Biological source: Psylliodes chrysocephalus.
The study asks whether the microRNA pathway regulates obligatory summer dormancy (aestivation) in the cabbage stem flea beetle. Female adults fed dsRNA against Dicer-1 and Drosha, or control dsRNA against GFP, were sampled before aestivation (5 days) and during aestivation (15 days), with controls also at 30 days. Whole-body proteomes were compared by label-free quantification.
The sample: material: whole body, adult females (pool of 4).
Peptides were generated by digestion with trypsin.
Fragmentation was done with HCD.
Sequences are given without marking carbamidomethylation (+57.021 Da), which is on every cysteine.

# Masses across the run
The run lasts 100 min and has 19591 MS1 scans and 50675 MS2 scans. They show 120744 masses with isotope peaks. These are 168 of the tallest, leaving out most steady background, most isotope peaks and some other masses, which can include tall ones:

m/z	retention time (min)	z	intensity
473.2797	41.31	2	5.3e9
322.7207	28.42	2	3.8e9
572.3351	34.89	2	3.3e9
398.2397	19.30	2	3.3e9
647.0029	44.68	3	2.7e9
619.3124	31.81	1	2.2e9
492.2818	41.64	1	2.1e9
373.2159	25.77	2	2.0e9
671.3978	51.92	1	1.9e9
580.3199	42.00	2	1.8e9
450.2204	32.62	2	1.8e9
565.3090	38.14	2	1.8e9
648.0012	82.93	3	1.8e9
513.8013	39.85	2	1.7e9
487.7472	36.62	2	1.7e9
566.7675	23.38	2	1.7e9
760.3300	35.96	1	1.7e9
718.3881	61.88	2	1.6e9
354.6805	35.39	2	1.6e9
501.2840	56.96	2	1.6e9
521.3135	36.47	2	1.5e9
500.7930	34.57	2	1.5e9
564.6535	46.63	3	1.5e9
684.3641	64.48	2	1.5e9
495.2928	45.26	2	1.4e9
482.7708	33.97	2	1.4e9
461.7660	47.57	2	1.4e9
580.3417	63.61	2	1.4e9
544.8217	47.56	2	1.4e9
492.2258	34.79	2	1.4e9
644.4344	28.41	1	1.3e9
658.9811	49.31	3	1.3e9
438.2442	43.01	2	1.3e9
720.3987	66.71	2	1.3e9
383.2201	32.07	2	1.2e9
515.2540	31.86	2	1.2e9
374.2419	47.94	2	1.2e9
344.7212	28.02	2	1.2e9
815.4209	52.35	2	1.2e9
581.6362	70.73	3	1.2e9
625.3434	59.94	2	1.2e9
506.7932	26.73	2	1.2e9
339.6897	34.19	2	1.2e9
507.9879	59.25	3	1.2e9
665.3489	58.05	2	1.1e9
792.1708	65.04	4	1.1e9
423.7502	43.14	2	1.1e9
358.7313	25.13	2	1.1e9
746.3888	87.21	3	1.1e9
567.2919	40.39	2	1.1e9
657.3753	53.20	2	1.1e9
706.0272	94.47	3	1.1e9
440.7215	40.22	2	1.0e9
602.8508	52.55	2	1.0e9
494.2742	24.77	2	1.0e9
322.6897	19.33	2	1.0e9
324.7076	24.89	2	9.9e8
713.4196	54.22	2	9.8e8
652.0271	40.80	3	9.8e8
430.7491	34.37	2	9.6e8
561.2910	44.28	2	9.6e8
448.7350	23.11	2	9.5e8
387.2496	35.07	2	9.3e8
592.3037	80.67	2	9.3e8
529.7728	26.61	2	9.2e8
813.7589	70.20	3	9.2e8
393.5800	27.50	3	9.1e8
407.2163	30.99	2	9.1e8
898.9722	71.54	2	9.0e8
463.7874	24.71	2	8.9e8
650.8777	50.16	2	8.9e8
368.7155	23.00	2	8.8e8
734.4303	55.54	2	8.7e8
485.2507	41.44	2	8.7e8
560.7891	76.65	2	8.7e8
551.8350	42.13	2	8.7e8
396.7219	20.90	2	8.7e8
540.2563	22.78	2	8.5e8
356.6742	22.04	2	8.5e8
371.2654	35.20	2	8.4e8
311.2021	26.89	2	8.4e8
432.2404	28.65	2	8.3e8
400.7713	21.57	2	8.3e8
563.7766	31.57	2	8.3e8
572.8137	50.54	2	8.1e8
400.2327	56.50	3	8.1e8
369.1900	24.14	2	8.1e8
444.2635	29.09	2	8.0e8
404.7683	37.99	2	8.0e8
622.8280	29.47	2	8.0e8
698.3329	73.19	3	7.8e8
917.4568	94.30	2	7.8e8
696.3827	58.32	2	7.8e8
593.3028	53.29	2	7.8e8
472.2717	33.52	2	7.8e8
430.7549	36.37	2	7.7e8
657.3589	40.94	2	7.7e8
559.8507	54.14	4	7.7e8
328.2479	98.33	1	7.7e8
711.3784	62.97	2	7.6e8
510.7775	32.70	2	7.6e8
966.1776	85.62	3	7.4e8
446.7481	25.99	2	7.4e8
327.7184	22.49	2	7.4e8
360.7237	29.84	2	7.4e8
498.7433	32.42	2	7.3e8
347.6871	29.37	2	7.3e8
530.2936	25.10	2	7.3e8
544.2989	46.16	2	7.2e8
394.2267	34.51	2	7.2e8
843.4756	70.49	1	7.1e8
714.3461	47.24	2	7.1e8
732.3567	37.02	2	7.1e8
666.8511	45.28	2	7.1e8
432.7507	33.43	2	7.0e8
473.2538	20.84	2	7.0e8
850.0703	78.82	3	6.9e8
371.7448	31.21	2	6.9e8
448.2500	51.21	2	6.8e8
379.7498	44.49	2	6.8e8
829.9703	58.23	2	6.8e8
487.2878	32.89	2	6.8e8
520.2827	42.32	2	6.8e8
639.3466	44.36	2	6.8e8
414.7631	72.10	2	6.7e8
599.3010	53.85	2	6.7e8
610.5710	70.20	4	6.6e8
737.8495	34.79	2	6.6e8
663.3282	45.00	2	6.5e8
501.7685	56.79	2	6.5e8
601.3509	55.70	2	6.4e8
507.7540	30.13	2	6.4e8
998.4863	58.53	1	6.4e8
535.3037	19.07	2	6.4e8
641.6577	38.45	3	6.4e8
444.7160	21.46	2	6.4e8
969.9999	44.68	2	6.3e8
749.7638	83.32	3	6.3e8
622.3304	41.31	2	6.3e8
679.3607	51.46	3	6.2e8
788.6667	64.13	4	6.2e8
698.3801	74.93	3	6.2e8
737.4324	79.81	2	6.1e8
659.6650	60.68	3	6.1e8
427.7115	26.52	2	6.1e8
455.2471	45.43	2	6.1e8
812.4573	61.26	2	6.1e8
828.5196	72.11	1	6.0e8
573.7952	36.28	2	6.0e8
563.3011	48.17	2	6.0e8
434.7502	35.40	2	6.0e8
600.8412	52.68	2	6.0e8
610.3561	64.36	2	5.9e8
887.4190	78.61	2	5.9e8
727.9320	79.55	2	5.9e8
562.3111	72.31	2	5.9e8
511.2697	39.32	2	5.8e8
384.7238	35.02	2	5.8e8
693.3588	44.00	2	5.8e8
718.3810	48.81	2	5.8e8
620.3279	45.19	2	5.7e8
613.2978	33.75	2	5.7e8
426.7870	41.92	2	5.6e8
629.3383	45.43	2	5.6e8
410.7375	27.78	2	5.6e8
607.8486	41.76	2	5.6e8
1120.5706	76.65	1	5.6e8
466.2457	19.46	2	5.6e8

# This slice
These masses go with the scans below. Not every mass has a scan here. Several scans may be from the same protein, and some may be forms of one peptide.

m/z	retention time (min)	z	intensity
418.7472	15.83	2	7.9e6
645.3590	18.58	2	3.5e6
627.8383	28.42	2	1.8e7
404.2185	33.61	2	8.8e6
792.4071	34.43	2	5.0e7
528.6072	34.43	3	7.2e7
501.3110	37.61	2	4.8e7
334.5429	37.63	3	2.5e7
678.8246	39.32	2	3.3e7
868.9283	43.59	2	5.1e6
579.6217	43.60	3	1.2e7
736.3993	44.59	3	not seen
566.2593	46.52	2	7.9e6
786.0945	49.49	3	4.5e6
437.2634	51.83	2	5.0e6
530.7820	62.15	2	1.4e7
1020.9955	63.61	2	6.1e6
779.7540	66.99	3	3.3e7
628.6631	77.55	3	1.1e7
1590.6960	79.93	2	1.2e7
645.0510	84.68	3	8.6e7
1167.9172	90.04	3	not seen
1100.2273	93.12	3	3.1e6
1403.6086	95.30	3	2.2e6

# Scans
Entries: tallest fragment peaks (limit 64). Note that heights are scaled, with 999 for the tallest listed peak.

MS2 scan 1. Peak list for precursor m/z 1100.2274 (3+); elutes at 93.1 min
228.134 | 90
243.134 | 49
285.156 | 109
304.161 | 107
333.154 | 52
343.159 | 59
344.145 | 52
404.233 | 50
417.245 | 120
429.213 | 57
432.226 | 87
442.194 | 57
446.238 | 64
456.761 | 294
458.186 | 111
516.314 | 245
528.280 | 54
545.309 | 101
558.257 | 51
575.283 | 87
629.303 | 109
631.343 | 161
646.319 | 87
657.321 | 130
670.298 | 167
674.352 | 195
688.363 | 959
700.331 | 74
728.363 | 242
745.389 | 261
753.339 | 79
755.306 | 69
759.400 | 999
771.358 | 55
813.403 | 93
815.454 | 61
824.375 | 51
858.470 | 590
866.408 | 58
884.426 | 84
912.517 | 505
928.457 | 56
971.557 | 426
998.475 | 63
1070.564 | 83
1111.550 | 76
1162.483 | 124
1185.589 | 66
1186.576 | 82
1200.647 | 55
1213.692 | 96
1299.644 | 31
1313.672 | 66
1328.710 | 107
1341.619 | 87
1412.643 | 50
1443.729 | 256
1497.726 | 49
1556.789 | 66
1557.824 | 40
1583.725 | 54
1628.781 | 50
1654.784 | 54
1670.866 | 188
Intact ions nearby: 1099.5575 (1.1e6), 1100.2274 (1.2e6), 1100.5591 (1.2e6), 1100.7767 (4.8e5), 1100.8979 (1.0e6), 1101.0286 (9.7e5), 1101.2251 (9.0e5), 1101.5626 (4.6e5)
Possible sequences:
1) VANFLEAPTNELDTINLDDLELVAGDVLER (confidence 99%)
From: ACB domain-containing protein (PSYICH_LOCUS14222, A0A9P0GFW9)
Fragment matches: 228.134 (internal-IN) | 243.134 (internal-LE) | 285.156 (b3) | 304.161 (y2) | 333.154 (internal-ANF) | 343.159 (internal-NLD) | 344.145 (internal-LDD) | 404.233 (a4) | 417.245 (y3) | 432.226 (b4) | 442.194 (internal-PTNE) | 446.238 (internal-ANFL) | 458.186 (internal-NLDD) | 516.314 (y4) | 528.280 (b5-NH3) | 545.309 (b5) | 631.343 (y5) | 657.321 (b6-NH3) | 674.352 (b6) | 688.363 (y6) | 728.363 (b7-NH3) | 745.389 (b7) | 759.400 (y7) | 858.470 (y8) | 971.557 (y9) | 1186.576 (b11) | 1213.692 (y11) | 1328.710 (y12) | 1443.729 (y13) | 1497.726 (b14-H2O) | 1670.866 (y15)

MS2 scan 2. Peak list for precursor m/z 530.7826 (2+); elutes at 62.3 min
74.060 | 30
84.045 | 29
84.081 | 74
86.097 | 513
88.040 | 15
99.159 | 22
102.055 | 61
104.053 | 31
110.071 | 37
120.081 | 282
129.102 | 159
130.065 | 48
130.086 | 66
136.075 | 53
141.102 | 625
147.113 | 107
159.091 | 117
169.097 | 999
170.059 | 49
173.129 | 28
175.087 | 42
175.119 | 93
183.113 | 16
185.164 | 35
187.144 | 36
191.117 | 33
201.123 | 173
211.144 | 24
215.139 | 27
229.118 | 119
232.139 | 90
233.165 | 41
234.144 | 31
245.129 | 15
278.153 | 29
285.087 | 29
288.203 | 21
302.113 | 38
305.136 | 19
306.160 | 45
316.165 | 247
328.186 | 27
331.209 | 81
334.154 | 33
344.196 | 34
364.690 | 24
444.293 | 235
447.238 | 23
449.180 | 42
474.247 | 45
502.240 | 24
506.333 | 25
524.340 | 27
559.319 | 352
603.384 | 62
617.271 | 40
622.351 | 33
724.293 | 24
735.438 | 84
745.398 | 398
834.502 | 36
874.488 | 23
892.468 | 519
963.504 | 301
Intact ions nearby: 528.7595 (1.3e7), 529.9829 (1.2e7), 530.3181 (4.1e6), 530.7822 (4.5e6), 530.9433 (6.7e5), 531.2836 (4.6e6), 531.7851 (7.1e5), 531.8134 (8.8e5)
Possible sequences:
1) PAFWDLVGR (confidence 99%)
From: ACB domain-containing protein (PSYICH_LOCUS14222, A0A9P0GFW9)
Fragment matches: 86.097 (imm L/I) | 88.040 (imm D) | 120.081 (imm F) | 141.102 (a2) | 159.091 (imm W) | 169.097 (b2) | 175.119 (y1) | 201.123 (internal-DL-CO) | 229.118 (internal-DL) | 232.139 (y2) | 302.113 (internal-WD) | 306.160 (internal-FW-CO) | 316.165 (b3) | 328.186 (internal-DLV) | 331.209 (y3) | 334.154 (internal-FW) | 364.690 (y6-NH3²⁺) | 444.293 (y4) | 449.180 (internal-FWD) | 474.247 (a4) | 502.240 (b4) | 559.319 (y5) | 617.271 (b5) | 745.398 (y6) | 892.468 (y7) | 963.504 (y8)

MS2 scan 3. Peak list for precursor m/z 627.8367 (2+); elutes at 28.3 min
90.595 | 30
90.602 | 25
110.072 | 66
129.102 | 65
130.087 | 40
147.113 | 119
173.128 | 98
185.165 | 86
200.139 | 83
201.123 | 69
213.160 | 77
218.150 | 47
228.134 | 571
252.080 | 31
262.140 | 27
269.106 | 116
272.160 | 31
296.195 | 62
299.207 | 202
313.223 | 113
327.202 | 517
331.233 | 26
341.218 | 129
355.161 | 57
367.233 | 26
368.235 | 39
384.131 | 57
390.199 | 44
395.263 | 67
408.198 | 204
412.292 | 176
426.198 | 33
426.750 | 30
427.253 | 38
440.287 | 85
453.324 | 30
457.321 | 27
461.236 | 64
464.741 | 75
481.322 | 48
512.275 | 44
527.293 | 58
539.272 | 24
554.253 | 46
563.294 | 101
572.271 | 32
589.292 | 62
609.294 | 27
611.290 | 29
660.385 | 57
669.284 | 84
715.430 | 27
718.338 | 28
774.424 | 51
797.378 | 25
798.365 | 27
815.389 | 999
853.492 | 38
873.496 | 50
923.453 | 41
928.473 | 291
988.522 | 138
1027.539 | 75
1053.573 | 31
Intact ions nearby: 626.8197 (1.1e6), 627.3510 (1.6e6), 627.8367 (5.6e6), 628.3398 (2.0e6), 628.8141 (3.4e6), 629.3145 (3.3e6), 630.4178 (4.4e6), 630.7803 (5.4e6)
Possible sequences:
1) GGIVLPEQAQDK (confidence 99%)
From: 10 kDa heat shock protein, mitochondrial (PSYICH_LOCUS6026, A0A9P0CV72)
Fragment matches: 129.102 (y1-H2O) | 130.087 (y1-NH3) | 147.113 (y1) | 185.165 (internal-IV-CO) | 200.139 (a3) | 213.160 (internal-IV) | 228.134 (b3) | 262.140 (y2) | 299.207 (a4) | 327.202 (b4) | 355.161 (internal-PEQ) | 390.199 (y3) | 408.198 (y7²⁺) | 412.292 (a5) | 426.198 (internal-PEQA) | 440.287 (b5) | 461.236 (y4) | 464.741 (y8²⁺) | 554.253 (internal-PEQAQ) | 572.271 (y5-NH3) | 589.292 (y5) | 669.284 (internal-PEQAQD) | 718.338 (y6) | 797.378 (y7-H2O) | 798.365 (y7-NH3) | 815.389 (y7) | 928.473 (y8) | 1027.539 (y9)
Likely also present: MHDVNPFLQR [z=2] - 269.106 (b2) | 384.131 (b3) | 660.385 (y5) | 774.424 (y6) | 873.496 (y7) | 988.522 (y8)

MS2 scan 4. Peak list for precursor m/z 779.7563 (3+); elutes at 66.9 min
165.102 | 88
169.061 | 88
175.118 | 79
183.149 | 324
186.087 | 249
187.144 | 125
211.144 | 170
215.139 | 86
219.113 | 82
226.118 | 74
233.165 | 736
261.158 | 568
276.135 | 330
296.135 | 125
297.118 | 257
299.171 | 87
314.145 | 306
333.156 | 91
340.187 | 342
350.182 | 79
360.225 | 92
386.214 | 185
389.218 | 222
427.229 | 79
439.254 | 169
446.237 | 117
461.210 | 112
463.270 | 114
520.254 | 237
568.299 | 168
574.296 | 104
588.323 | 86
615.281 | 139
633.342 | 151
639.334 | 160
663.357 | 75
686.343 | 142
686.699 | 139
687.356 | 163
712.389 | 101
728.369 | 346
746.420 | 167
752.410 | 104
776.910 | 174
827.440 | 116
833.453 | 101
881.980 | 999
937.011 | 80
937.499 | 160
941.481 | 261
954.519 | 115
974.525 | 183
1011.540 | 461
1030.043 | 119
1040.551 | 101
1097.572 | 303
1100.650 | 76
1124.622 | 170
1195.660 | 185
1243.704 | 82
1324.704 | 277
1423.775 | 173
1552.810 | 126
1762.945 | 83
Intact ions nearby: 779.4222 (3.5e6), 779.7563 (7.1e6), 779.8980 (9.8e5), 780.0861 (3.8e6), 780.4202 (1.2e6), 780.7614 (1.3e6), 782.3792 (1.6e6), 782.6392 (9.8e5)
Possible sequences:
1) DKQTIAN[+0.9840]LQLLGVNVINDGGPR with an M+1 precursor (confidence 60%)
2) DKQTIANLQ[+0.9840]LLGVNVINDGGPR with an M+1 precursor (confidence 25%)
3) DKQ[+0.9840]TIANLQLLGVNVINDGGPR with an M+1 precursor (confidence 5%)
4) another sequence or form (confidence 10%)
From: Protein ROP (PSYICH_LOCUS11462, A0A9P0GIJ9)
Fragment matches (top candidate): 165.102 (y3²⁺) | 175.118 (y1) | 226.118 (b2-H2O) | 386.214 (y4) | 615.281 (y6) | 728.369 (y7) | 746.420 (b14-H2O²⁺) | 827.440 (y8) | 941.481 (y9) | 974.525 (y19-NH3²⁺) | 1040.551 (y10) | 1097.572 (y11)

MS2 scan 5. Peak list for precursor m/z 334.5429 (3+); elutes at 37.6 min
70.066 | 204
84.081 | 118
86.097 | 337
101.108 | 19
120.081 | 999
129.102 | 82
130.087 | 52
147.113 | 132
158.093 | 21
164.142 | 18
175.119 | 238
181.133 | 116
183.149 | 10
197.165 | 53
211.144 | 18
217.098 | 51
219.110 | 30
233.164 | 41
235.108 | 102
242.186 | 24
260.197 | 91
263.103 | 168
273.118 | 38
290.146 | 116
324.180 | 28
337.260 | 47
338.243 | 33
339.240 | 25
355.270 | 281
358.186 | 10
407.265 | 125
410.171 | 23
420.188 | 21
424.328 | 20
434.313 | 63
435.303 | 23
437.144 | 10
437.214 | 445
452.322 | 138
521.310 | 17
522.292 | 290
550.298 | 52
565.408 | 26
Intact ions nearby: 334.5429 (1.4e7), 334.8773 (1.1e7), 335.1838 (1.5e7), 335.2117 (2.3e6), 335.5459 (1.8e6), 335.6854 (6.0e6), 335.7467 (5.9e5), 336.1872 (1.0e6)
Possible sequences:
1) KLIPLFDR (confidence 99%)
From: 10 kDa heat shock protein, mitochondrial (PSYICH_LOCUS6026, A0A9P0CV72)
Fragment matches: 70.066 (imm P) | 84.081 (imm K-NH3) | 86.097 (imm L/I) | 101.108 (a1) | 120.081 (imm F) | 158.093 (y1-NH3) | 175.119 (y1) | 183.149 (internal-IP-CO) | 211.144 (internal-IP) | 219.110 (y3²⁺) | 235.108 (internal-FD-CO) | 242.186 (b2) | 263.103 (internal-FD) | 273.118 (y2-NH3) | 290.146 (y2) | 324.180 (y5²⁺) | 337.260 (b3-H2O) | 338.243 (b3-NH3) | 355.270 (b3) | 420.188 (y3-NH3) | 424.328 (a4) | 434.313 (b4-H2O) | 437.214 (y3) | 452.322 (b4) | 550.298 (y4) | 565.408 (b5)

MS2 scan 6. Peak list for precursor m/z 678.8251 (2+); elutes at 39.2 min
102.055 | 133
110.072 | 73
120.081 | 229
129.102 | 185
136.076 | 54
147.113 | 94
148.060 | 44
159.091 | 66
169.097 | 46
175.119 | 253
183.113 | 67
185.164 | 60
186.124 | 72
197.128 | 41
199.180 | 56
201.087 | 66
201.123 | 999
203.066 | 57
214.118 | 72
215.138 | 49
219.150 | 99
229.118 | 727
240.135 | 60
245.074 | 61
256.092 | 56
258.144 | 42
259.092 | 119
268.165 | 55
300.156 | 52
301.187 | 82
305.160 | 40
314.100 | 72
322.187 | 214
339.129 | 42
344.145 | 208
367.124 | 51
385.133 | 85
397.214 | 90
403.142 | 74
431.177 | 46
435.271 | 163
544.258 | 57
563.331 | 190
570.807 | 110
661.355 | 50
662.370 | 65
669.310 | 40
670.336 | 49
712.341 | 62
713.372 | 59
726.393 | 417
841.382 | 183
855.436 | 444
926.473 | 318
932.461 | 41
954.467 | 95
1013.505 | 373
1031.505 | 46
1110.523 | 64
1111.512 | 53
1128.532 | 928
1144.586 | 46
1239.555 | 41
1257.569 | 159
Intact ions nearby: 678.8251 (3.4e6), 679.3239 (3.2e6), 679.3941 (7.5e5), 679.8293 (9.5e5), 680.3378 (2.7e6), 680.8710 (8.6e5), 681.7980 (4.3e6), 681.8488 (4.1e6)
Possible sequences:
1) VEDSAEYQIFR (confidence 99%)
From: 10 kDa heat shock protein, mitochondrial (PSYICH_LOCUS6026, A0A9P0CV72)
Fragment matches: 102.055 (imm E) | 120.081 (imm F) | 136.076 (imm Y) | 175.119 (y1) | 201.087 (internal-AE) | 201.123 (a2) | 203.066 (internal-DS) | 229.118 (b2) | 305.160 (y2-NH3) | 322.187 (y2) | 344.145 (b3) | 431.177 (b4) | 435.271 (y3) | 563.331 (y4) | 726.393 (y5) | 855.436 (y6) | 926.473 (y7) | 1013.505 (y8) | 1110.523 (y9-H2O) | 1111.512 (y9-NH3) | 1128.532 (y9) | 1239.555 (y10-H2O) | 1257.569 (y10)

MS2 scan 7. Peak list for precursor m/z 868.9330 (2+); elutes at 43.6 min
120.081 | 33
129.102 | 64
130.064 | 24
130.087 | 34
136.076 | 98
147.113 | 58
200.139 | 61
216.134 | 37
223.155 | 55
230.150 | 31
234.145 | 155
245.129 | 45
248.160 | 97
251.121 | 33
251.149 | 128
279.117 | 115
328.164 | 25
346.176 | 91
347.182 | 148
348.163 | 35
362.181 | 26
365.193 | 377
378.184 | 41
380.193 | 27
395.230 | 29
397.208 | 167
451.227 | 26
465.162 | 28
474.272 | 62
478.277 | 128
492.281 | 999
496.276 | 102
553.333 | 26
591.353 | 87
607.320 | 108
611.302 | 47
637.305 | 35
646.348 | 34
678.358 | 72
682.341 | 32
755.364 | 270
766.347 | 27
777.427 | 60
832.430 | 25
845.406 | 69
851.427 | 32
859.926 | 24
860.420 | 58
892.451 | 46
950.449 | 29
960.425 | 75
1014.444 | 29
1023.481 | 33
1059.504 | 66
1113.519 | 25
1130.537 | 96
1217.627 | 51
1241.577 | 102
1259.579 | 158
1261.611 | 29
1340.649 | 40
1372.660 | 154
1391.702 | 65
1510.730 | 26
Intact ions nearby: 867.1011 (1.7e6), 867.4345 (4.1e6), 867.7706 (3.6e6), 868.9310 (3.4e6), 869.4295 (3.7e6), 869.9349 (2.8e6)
Possible sequences:
1) NLHLEAVDYADVYSK (confidence 90%)
From: Uncharacterized protein (PSYICH_LOCUS7920, A0A9P0GDV5)
Fragment matches: 129.102 (y1-H2O) | 130.087 (y1-NH3) | 136.076 (imm Y) | 147.113 (y1) | 200.139 (a2) | 216.134 (y2-H2O) | 223.155 (internal-LH-CO) | 234.145 (y2) | 251.149 (internal-LH) | 347.182 (b3-H2O) | 348.163 (b3-NH3) | 362.181 (internal-HLE-H2O) | 365.193 (b3) | 380.193 (internal-HLE) | 397.208 (y3) | 451.227 (internal-HLEA) | 465.162 (internal-DYAD) | 478.277 (b4) | 496.276 (y4) | 607.320 (b5) | 611.302 (y5) | 678.358 (b6) | 682.341 (y6) | 755.364 (y13²⁺) | 777.427 (b7) | 845.406 (y7) | 859.926 (precursor-H2O²⁺) | 860.420 (precursor-NH3²⁺) | 892.451 (b8) | 960.425 (y8) | 1059.504 (y9) | 1113.519 (y10-NH3) | 1130.537 (y10) | 1241.577 (b11) | 1259.579 (y11) | 1340.649 (b12) | 1372.660 (y12)

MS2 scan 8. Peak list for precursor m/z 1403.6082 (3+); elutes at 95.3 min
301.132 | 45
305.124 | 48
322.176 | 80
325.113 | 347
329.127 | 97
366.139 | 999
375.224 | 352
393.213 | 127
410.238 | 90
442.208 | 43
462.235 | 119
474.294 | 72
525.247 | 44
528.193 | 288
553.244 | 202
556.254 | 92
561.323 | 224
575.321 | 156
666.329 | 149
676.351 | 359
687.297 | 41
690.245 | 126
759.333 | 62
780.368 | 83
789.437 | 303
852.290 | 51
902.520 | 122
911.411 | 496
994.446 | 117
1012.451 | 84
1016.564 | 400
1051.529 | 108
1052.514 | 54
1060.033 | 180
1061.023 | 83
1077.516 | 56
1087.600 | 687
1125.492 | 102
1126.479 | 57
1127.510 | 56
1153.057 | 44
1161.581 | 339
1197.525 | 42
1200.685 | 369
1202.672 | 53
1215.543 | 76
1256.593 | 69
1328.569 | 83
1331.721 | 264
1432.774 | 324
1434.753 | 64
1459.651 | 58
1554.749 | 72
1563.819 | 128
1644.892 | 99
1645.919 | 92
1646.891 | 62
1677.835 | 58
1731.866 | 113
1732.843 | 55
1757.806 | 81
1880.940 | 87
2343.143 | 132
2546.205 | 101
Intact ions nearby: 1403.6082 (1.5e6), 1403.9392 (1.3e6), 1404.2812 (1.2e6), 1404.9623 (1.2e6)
Possible sequences: unidentified

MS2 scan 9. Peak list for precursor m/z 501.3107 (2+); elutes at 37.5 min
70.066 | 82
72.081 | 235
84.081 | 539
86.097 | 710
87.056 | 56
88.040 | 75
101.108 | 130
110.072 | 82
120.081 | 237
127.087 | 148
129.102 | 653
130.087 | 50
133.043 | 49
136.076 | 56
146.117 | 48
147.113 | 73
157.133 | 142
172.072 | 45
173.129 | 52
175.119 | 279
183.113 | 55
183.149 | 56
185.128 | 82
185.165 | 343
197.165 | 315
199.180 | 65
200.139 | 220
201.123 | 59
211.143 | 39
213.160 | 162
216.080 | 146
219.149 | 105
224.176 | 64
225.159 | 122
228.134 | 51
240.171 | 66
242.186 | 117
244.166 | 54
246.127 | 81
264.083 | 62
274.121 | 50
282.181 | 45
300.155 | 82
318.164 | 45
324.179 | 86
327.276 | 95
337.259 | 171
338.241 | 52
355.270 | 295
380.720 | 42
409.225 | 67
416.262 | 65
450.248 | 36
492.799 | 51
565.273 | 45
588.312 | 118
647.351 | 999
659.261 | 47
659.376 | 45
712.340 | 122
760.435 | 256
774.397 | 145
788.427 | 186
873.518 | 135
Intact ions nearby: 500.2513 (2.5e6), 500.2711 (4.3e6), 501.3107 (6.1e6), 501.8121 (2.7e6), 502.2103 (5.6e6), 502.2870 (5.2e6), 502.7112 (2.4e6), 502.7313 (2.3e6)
The same neutral mass as scan 5, in a different charge state and at about the same time. Recurring here: that scan's b2, b3, y1 and y5²⁺.
Possible sequences:
1) KLIPLFDR (confidence 95%)
From: 10 kDa heat shock protein, mitochondrial (PSYICH_LOCUS6026, A0A9P0CV72)
Fragment matches: 70.066 (imm P) | 84.081 (imm K-NH3) | 86.097 (imm L/I) | 88.040 (imm D) | 101.108 (a1) | 120.081 (imm F) | 175.119 (y1) | 183.149 (internal-IP-CO) | 211.143 (internal-IP) | 224.176 (b2-H2O) | 225.159 (b2-NH3) | 242.186 (b2) | 324.179 (y5²⁺) | 327.276 (a3) | 337.259 (b3-H2O) | 338.241 (b3-NH3) | 355.270 (b3) | 380.720 (y6²⁺) | 492.799 (precursor-NH3²⁺) | 647.351 (y5) | 760.435 (y6) | 873.518 (y7)

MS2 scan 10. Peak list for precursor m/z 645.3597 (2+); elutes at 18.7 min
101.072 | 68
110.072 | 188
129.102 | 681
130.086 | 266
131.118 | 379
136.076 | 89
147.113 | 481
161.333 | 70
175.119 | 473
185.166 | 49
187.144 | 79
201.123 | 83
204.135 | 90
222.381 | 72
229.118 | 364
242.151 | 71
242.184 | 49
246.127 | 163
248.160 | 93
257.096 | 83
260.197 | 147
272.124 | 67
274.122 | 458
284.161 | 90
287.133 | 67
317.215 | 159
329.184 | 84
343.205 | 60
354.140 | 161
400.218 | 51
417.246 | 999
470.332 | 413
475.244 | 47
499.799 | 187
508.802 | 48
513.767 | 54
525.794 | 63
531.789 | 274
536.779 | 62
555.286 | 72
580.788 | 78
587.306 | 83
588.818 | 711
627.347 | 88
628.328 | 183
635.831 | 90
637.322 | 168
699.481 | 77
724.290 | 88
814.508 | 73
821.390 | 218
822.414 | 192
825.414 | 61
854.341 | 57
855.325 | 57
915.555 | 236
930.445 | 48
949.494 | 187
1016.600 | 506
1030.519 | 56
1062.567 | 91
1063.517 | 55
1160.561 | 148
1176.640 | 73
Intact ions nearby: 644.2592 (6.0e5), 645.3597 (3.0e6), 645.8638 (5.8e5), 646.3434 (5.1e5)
Possible sequences:
1) ICTTDTKPIIK (confidence 99%)
From: Uncharacterized protein (PSYICH_LOCUS7920, A0A9P0GDV5)
Fragment matches: 129.102 (y1-H2O) | 130.086 (y1-NH3) | 147.113 (y1) | 242.184 (y2-H2O) | 246.127 (a2) | 260.197 (y2) | 274.122 (b2) | 470.332 (y4) | 499.799 (y9-H2O²⁺) | 508.802 (y9²⁺) | 588.818 (y10²⁺) | 699.481 (y6) | 814.508 (y7) | 915.555 (y8) | 1016.600 (y9) | 1030.519 (b9) | 1176.640 (y10)

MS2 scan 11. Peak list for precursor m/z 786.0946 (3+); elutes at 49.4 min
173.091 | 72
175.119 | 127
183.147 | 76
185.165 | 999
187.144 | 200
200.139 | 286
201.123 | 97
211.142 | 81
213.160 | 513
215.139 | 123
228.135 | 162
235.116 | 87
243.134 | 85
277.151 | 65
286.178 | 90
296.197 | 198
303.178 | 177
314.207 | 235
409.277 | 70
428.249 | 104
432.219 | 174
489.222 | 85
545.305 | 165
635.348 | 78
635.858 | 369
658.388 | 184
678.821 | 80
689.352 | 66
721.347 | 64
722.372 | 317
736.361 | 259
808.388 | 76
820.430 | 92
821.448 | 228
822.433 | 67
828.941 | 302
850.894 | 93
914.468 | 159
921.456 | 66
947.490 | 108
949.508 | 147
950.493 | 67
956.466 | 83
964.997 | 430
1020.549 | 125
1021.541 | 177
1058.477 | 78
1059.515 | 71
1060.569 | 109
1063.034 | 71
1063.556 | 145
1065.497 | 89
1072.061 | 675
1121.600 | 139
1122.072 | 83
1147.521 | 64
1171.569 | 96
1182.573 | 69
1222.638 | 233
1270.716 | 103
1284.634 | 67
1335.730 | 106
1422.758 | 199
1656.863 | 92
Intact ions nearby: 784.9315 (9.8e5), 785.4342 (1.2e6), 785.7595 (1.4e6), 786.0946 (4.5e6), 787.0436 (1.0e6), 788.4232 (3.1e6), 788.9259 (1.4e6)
Possible sequences:
1) IVTITGNPHSITTAQYLIEQR with an M+1 precursor (confidence 99%)
From: K Homology domain-containing protein (PSYICH_LOCUS11278, A0A9P0D5A4)
Fragment matches: 173.091 (internal-TA) | 175.119 (y1) | 185.165 (a2) | 187.144 (internal-TI-CO) | 201.123 (internal-VT) | 213.160 (b2) | 215.139 (internal-TI) | 243.134 (internal-IE) | 296.197 (b3-H2O) | 303.178 (y2) | 314.207 (b3) | 409.277 (b4-H2O) | 432.219 (y3) | 545.305 (y4) | 658.388 (y5) | 820.430 (y14-NH3²⁺) | 821.448 (y6) | 828.941 (y14²⁺) | 914.468 (y16²⁺) | 949.508 (y7) | 964.997 (y17²⁺) | 1020.549 (b10) | 1021.541 (y18²⁺) | 1063.556 (y19-NH3²⁺) | 1072.061 (y19²⁺) | 1121.600 (y9) | 1222.638 (y10) | 1335.730 (b13) | 1422.758 (y12) | 1656.863 (y14)

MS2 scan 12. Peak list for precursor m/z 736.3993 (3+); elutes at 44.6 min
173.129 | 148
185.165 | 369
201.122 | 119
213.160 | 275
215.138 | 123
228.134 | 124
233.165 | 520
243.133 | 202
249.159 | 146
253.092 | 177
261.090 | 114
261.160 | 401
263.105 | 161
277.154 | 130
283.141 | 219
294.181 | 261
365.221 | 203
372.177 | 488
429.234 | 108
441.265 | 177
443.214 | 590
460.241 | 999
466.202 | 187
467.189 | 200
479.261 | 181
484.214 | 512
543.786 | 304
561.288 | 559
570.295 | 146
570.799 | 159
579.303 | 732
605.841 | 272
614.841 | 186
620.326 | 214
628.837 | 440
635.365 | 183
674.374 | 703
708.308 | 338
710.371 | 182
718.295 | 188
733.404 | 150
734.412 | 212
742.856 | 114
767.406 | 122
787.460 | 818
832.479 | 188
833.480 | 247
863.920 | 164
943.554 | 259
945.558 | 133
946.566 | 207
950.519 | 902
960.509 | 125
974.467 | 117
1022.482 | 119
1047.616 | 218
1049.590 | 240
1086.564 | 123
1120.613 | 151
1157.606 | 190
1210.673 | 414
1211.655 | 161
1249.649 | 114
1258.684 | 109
Possible sequences:
1) KREPLTTMEAVYLITPSEK with an M+1 precursor (confidence 90%)
From: Protein ROP (PSYICH_LOCUS11462, A0A9P0GIJ9)
Fragment matches: 215.138 (internal-LT) | 249.159 (internal-YL-CO) | 261.090 (internal-ME) | 277.154 (internal-YL) | 443.214 (y4-NH3) | 460.241 (y4) | 479.261 (b8²⁺) | 543.786 (b9²⁺) | 561.288 (y5) | 570.295 (b10-H2O²⁺) | 570.799 (b10-NH3²⁺) | 579.303 (b10²⁺) | 620.326 (b11-NH3²⁺) | 628.837 (b11²⁺) | 674.374 (y6) | 710.371 (b12²⁺) | 787.460 (y7) | 950.519 (y8) | 1049.590 (y9) | 1086.564 (b9) | 1120.613 (y10) | 1157.606 (b10) | 1249.649 (y11)

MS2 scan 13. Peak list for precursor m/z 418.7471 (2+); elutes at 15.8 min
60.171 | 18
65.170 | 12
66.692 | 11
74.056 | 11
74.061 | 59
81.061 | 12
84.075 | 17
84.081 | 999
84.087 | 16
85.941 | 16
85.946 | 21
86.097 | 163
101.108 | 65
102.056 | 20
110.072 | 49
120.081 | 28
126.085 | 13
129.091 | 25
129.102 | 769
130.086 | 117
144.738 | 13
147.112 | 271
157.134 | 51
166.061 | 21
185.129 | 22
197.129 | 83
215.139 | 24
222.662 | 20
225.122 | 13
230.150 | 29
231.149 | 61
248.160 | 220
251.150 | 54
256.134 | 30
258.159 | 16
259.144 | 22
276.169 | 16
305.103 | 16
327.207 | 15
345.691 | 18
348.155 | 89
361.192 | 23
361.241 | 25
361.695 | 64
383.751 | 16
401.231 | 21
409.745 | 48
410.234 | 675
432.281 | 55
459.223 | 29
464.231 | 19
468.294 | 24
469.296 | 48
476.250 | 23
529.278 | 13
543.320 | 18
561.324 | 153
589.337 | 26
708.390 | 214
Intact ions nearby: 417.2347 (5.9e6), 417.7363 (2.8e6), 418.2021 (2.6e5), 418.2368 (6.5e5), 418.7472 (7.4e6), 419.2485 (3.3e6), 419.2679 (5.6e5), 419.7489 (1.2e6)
Possible sequences:
1) KFEAITK (confidence 99%)
From: 10 kDa heat shock protein, mitochondrial (PSYICH_LOCUS6026, A0A9P0CV72)
Fragment matches: 74.061 (imm T) | 84.081 (imm K-NH3) | 86.097 (imm L/I) | 101.108 (a1) | 102.056 (imm E) | 120.081 (imm F) | 129.102 (y1-H2O) | 130.086 (y1-NH3) | 147.112 (y1) | 157.134 (internal-AI-CO) | 185.129 (internal-AI) | 197.129 (internal-IT-H2O) | 215.139 (internal-IT) | 230.150 (y2-H2O) | 248.160 (y2) | 258.159 (b2-H2O) | 259.144 (b2-NH3) | 276.169 (b2) | 345.691 (b6²⁺) | 348.155 (internal-FEA) | 361.241 (y3) | 409.745 (precursor-H2O²⁺) | 410.234 (precursor-NH3²⁺) | 432.281 (y4) | 459.223 (b4-NH3) | 476.250 (b4) | 543.320 (y5-H2O) | 561.324 (y5) | 589.337 (b5) | 708.390 (y6)

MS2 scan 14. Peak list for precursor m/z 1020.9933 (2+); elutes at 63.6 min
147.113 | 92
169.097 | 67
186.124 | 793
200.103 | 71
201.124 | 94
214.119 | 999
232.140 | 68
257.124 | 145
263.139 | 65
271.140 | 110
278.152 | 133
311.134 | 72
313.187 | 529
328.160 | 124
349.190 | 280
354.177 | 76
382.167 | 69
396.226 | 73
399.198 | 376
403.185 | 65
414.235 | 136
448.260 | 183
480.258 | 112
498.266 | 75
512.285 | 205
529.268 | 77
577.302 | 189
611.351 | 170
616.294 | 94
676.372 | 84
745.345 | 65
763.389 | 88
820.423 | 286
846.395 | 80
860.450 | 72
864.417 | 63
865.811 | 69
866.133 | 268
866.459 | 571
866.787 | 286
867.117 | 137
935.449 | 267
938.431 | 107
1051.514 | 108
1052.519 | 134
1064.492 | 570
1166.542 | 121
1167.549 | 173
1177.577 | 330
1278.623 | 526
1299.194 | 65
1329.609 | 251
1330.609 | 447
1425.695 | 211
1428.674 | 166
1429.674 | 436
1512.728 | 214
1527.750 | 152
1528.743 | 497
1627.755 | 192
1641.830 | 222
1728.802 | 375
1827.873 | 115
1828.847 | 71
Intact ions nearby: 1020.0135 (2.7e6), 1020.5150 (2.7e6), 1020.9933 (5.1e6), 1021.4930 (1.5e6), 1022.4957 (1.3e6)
Possible sequences:
1) NVVTDSFTIEDGSVEVAMK (confidence 99%)
From: Uncharacterized protein (PSYICH_LOCUS7920, A0A9P0GDV5)
Fragment matches: 147.113 (y1) | 186.124 (a2) | 201.124 (internal-VT) | 214.119 (b2) | 278.152 (y2) | 313.187 (b3) | 349.190 (y3) | 396.226 (b4-H2O) | 403.185 (internal-VTDS) | 414.235 (b4) | 448.260 (y4) | 577.302 (y5) | 616.294 (b6) | 676.372 (y6) | 745.345 (b7-H2O) | 820.423 (y8) | 846.395 (b8-H2O) | 864.417 (b8) | 935.449 (y9) | 1064.492 (y10) | 1177.577 (y11) | 1278.623 (y12) | 1425.695 (y13) | 1512.728 (y14) | 1627.755 (y15) | 1728.802 (y16) | 1827.873 (y17)

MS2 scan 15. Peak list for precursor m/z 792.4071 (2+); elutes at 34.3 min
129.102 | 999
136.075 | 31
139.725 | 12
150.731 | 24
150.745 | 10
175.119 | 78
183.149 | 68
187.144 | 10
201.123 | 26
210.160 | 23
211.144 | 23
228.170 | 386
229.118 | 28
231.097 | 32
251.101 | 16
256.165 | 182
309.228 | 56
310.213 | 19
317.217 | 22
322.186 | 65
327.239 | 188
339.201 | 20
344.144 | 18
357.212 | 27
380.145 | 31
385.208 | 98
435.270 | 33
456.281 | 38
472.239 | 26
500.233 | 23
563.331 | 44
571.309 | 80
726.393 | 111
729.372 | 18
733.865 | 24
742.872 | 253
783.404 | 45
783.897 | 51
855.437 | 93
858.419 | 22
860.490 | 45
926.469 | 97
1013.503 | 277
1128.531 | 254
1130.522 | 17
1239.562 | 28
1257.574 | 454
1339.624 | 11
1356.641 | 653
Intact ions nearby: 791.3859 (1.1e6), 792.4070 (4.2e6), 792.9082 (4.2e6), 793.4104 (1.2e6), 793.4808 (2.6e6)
Compared with scan 6, the neutral mass is about 227.16 Da heavier. The peaks in common include that scan's y3, y4, y5, y6, y7, y8, y9 and y10. Shifted by that mass: scan 6's b2 to 456.281 (b4 here), b3 to 571.309 (b5 here).
Possible sequences:
1) VKVEDSAEYQIFR (confidence 99%)
From: 10 kDa heat shock protein, mitochondrial (PSYICH_LOCUS6026, A0A9P0CV72)
Fragment matches: 136.075 (imm Y) | 175.119 (y1) | 201.123 (internal-VE-CO) | 210.160 (b2-H2O) | 211.144 (b2-NH3) | 228.170 (b2) | 229.118 (internal-VE) | 309.228 (b3-H2O) | 310.213 (b3-NH3) | 322.186 (y2) | 327.239 (b3) | 339.201 (internal-KVE-H2O) | 344.144 (internal-VED) | 357.212 (internal-KVE) | 435.270 (y3) | 456.281 (b4) | 472.239 (internal-KVED) | 563.331 (y4) | 571.309 (b5) | 726.393 (y5) | 729.372 (b7) | 733.865 (y12-H2O²⁺) | 742.872 (y12²⁺) | 783.404 (precursor-H2O²⁺) | 783.897 (precursor-NH3²⁺) | 855.437 (y6) | 858.419 (b8) | 926.469 (y7) | 1013.503 (y8) | 1128.531 (y9) | 1239.562 (y10-H2O) | 1257.574 (y10) | 1339.624 (y11-NH3) | 1356.641 (y11)

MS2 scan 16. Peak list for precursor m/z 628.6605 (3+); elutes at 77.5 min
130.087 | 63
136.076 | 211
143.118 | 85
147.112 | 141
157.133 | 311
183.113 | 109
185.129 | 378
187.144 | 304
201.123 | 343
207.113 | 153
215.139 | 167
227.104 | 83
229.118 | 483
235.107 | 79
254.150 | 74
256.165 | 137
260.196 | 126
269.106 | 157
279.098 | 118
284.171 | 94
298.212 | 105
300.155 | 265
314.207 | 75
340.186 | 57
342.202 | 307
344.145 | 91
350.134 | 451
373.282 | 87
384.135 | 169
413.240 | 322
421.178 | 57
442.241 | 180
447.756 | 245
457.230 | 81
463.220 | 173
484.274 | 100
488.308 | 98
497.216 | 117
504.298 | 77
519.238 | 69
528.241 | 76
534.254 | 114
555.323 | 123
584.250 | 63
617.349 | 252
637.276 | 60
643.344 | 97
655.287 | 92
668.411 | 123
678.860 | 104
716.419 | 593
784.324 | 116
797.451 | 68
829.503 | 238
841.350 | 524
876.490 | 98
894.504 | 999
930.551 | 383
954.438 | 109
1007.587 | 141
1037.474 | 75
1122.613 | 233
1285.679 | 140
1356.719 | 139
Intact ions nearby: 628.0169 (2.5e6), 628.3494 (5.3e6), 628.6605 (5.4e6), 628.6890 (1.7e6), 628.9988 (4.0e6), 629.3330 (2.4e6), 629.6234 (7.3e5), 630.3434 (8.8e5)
Possible sequences:
1) MHDISAEGITLVEDILK (confidence 90%)
From: Protein ROP (PSYICH_LOCUS11462, A0A9P0GIJ9)
Fragment matches: 130.087 (y1-NH3) | 147.112 (y1) | 187.144 (y3²⁺) | 260.196 (y2) | 269.106 (b2) | 300.155 (internal-EGI) | 314.207 (internal-TLV) | 342.202 (internal-LVE) | 344.145 (internal-VED) | 373.282 (y3) | 384.135 (b3) | 421.178 (b8²⁺) | 457.230 (internal-LVED) | 488.308 (y4) | 497.216 (b4) | 519.238 (b10-H2O²⁺) | 528.241 (b10²⁺) | 584.250 (b5) | 617.349 (y5) | 637.276 (b6-H2O) | 655.287 (b6) | 716.419 (y6) | 784.324 (b7) | 829.503 (y7) | 841.350 (b8) | 930.551 (y8) | 954.438 (b9) | 1037.474 (b10-H2O)

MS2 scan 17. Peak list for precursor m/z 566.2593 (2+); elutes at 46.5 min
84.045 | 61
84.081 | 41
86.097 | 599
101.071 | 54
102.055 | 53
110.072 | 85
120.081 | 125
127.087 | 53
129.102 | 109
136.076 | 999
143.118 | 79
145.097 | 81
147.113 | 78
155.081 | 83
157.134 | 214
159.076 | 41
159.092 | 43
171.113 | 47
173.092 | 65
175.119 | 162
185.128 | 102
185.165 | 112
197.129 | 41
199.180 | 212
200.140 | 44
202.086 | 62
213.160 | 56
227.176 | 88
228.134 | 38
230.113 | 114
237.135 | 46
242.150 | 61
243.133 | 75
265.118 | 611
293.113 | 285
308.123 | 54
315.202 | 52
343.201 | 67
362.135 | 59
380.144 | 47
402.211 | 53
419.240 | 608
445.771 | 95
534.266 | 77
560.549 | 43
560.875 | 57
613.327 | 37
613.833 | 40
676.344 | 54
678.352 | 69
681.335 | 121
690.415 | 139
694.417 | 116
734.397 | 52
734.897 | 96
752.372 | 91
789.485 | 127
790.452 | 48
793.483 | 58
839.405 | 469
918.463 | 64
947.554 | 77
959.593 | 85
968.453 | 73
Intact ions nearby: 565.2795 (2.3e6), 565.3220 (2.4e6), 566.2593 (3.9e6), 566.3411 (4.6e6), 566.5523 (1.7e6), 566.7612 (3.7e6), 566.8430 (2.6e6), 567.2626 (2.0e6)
Possible sequences:
1) YESAFDPFR (confidence 99%)
From: K Homology domain-containing protein (PSYICH_LOCUS11278, A0A9P0D5A4)
Fragment matches: 84.045 (imm E-H2O) | 102.055 (imm E) | 120.081 (imm F) | 136.076 (imm Y) | 159.076 (internal-SA) | 175.119 (y1) | 265.118 (a2) | 293.113 (b2) | 362.135 (b3-H2O) | 380.144 (b3) | 402.211 (y3-NH3) | 419.240 (y3) | 534.266 (y4) | 681.335 (y5) | 752.372 (y6) | 839.405 (y7) | 968.453 (y8)

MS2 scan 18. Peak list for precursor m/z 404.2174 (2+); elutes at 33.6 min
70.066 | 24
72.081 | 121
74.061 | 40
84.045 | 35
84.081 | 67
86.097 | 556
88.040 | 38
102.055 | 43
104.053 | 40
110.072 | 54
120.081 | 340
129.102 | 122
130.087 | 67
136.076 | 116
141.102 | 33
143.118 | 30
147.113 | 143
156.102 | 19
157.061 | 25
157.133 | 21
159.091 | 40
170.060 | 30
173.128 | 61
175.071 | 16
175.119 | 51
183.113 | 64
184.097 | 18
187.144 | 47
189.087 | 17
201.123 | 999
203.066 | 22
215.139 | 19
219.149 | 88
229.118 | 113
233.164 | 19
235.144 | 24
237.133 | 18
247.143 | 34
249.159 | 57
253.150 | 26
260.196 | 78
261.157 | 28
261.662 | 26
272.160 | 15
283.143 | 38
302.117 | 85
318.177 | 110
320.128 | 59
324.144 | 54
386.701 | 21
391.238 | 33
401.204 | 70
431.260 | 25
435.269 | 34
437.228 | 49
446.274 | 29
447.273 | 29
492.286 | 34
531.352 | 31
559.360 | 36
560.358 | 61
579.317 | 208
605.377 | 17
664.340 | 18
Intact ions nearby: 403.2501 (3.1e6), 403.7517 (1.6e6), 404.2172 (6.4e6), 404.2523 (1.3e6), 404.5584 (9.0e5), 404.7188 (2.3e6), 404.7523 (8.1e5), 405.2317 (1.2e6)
Possible sequences:
1) DLSTMIK (confidence 95%)
From: Protein ROP (PSYICH_LOCUS11462, A0A9P0GIJ9)
Fragment matches: 74.061 (imm T) | 84.081 (imm K-NH3) | 86.097 (imm L/I) | 88.040 (a1) | 104.053 (imm M) | 129.102 (y1-H2O) | 130.087 (y1-NH3) | 147.113 (y1) | 189.087 (internal-ST) | 201.123 (a2) | 229.118 (b2) | 260.196 (y2) | 302.117 (internal-STM-H2O) | 320.128 (internal-STM) | 391.238 (y3) | 492.286 (y4) | 579.317 (y5)

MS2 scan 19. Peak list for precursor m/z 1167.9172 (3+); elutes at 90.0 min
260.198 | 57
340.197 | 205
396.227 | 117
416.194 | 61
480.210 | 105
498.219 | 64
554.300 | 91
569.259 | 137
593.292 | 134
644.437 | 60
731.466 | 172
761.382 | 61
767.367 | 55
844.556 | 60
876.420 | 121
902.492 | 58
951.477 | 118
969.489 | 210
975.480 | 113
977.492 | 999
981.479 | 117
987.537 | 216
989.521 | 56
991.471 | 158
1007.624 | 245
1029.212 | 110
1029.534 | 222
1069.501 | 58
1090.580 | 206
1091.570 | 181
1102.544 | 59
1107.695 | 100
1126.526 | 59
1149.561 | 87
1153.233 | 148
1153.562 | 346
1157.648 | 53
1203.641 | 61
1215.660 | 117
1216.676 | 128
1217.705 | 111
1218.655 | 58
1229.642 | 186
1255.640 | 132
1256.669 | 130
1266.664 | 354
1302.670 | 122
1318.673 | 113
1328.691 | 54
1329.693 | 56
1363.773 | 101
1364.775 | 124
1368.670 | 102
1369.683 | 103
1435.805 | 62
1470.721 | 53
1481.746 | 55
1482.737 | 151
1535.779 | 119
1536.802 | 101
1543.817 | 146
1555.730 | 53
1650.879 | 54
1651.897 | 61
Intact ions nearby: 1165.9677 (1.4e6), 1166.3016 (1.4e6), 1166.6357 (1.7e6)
Possible sequences:
1) GFDCVSPLLHELTFQAMAYDLLPIENDVYK with an M+3 precursor (confidence 85%)
2) another sequence or form (confidence 15%)
From: Protein ROP (PSYICH_LOCUS11462, A0A9P0GIJ9)
Fragment matches: 569.259 (internal-PIEND) | 767.367 (y6) | 977.492 (y8) | 1090.580 (y9) | 1126.526 (b10) | 1203.641 (y10) | 1255.640 (y21²⁺) | 1318.673 (y11) | 1368.670 (b12) | 1369.683 (b12 iso1) | 1481.746 (y12) | 1535.779 (y13-NH3)

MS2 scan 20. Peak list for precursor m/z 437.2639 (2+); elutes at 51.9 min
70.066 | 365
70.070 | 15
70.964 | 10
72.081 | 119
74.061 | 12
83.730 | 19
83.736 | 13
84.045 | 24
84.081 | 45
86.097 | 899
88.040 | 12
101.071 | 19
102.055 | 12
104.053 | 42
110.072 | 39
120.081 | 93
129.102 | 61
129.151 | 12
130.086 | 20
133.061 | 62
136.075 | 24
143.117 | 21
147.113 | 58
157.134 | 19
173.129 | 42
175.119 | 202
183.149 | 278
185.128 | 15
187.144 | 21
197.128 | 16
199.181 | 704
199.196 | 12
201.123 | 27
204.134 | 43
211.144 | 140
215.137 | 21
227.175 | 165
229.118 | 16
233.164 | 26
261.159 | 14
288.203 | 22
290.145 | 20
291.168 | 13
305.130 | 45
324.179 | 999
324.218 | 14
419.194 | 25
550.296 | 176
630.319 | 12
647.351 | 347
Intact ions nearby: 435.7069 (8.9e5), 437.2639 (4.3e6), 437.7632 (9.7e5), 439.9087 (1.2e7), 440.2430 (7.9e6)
Possible sequences:
1) LIPLFDR (confidence 30%)
2) another sequence or form (confidence 70%)
From: 10 kDa heat shock protein, mitochondrial (PSYICH_LOCUS6026, A0A9P0CV72), if the peptide is right
Fragment matches: 70.066 (imm P) | 86.097 (imm L/I) | 88.040 (imm D) | 120.081 (imm F) | 175.119 (y1) | 183.149 (internal-IP-CO) | 199.181 (a2) | 211.144 (internal-IP) | 227.175 (b2) | 233.164 (internal-LF-CO) | 261.159 (internal-LF) | 290.145 (y2) | 324.179 (y5²⁺) | 550.296 (y4) | 630.319 (y5-NH3) | 647.351 (y5)

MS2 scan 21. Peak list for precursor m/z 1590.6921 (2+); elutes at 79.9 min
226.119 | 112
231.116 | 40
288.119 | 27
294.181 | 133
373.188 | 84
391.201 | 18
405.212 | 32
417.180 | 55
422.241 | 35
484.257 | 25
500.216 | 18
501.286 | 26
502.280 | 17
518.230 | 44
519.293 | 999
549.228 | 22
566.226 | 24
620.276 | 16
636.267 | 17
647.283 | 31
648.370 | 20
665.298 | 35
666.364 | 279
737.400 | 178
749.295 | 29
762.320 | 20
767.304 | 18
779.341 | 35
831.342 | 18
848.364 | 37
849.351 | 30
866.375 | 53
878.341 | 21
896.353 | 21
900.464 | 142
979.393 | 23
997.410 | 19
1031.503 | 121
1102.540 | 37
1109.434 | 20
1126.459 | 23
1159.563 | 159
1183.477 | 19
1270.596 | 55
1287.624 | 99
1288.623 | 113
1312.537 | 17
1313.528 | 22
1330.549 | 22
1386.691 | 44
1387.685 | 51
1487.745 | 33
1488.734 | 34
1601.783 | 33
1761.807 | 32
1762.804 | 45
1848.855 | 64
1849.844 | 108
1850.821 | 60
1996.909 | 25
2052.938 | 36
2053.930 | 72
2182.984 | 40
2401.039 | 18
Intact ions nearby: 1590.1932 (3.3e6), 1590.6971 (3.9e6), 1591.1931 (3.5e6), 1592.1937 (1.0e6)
Possible sequences: none found

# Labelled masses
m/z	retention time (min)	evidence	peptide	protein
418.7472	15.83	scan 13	KFEAITK	10 kDa heat shock protein, mitochondrial (A0A9P0CV72)
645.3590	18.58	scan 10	ICTTDTKPIIK	Uncharacterized protein (A0A9P0GDV5)
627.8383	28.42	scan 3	GGIVLPEQAQDK	10 kDa heat shock protein, mitochondrial (A0A9P0CV72)
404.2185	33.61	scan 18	DLSTMIK	Protein ROP (A0A9P0GIJ9)
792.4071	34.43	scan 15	VKVEDSAEYQIFR	10 kDa heat shock protein, mitochondrial (A0A9P0CV72)
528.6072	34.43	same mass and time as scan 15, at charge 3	VKVEDSAEYQIFR	10 kDa heat shock protein, mitochondrial (A0A9P0CV72)
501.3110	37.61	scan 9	KLIPLFDR	10 kDa heat shock protein, mitochondrial (A0A9P0CV72)
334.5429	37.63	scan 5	KLIPLFDR	10 kDa heat shock protein, mitochondrial (A0A9P0CV72)
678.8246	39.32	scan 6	VEDSAEYQIFR	10 kDa heat shock protein, mitochondrial (A0A9P0CV72)
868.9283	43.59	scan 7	NLHLEAVDYADVYSK	Uncharacterized protein (A0A9P0GDV5)
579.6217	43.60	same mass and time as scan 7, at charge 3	NLHLEAVDYADVYSK	Uncharacterized protein (A0A9P0GDV5)
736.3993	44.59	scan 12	KREPLTTMEAVYLITPSEK with an M+1 precursor	Protein ROP (A0A9P0GIJ9)
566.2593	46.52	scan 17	YESAFDPFR	K Homology domain-containing protein (A0A9P0D5A4)
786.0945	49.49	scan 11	IVTITGNPHSITTAQYLIEQR with an M+1 precursor	K Homology domain-containing protein (A0A9P0D5A4)
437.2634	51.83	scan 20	LIPLFDR (only a guess)	10 kDa heat shock protein, mitochondrial (A0A9P0CV72), if the peptide is right
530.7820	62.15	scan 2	PAFWDLVGR	ACB domain-containing protein (A0A9P0GFW9)
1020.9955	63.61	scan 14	NVVTDSFTIEDGSVEVAMK	Uncharacterized protein (A0A9P0GDV5)
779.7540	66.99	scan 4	DKQTIAN[+0.9840]LQLLGVNVINDGGPR with an M+1 precursor (uncertain)	Protein ROP (A0A9P0GIJ9)
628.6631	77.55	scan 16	MHDISAEGITLVEDILK	Protein ROP (A0A9P0GIJ9)
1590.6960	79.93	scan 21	unknown	-
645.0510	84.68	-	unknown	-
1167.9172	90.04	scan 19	GFDCVSPLLHELTFQAMAYDLLPIENDVYK with an M+3 precursor	Protein ROP (A0A9P0GIJ9)
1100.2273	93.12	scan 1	VANFLEAPTNELDTINLDDLELVAGDVLER	ACB domain-containing protein (A0A9P0GFW9)
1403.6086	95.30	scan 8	unknown	-

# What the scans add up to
- Scans 1 and 2: 2 peptides of ACB domain-containing protein (PSYICH_LOCUS14222, A0A9P0GFW9). These scans cover residues 50-58 and 96-125 of its 287 residues.
- Scans 3, 5, 6, 9, 13 and 15: 5 peptides of 10 kDa heat shock protein, mitochondrial (PSYICH_LOCUS6026, A0A9P0CV72). These scans cover residues 7-14, 19-25, 28-39 and 80-92 of its 101 residues. Scan 20 may belong here too.
- Scans 4, 12, 16, 18 and 19: 5 peptides of Protein ROP (PSYICH_LOCUS11462, A0A9P0GIJ9). These scans cover residues 56-91, 244-273, 331-337 and 440-461 of its 593 residues.
- Scans 7, 10 and 14: 3 peptides of Uncharacterized protein (PSYICH_LOCUS7920, A0A9P0GDV5). These scans cover residues 79-93, 100-118 and 203-213 of its 266 residues.
- Scans 11 and 17: 2 peptides of K Homology domain-containing protein (PSYICH_LOCUS11278, A0A9P0D5A4). These scans cover residues 398-406 and 497-517 of its 537 residues.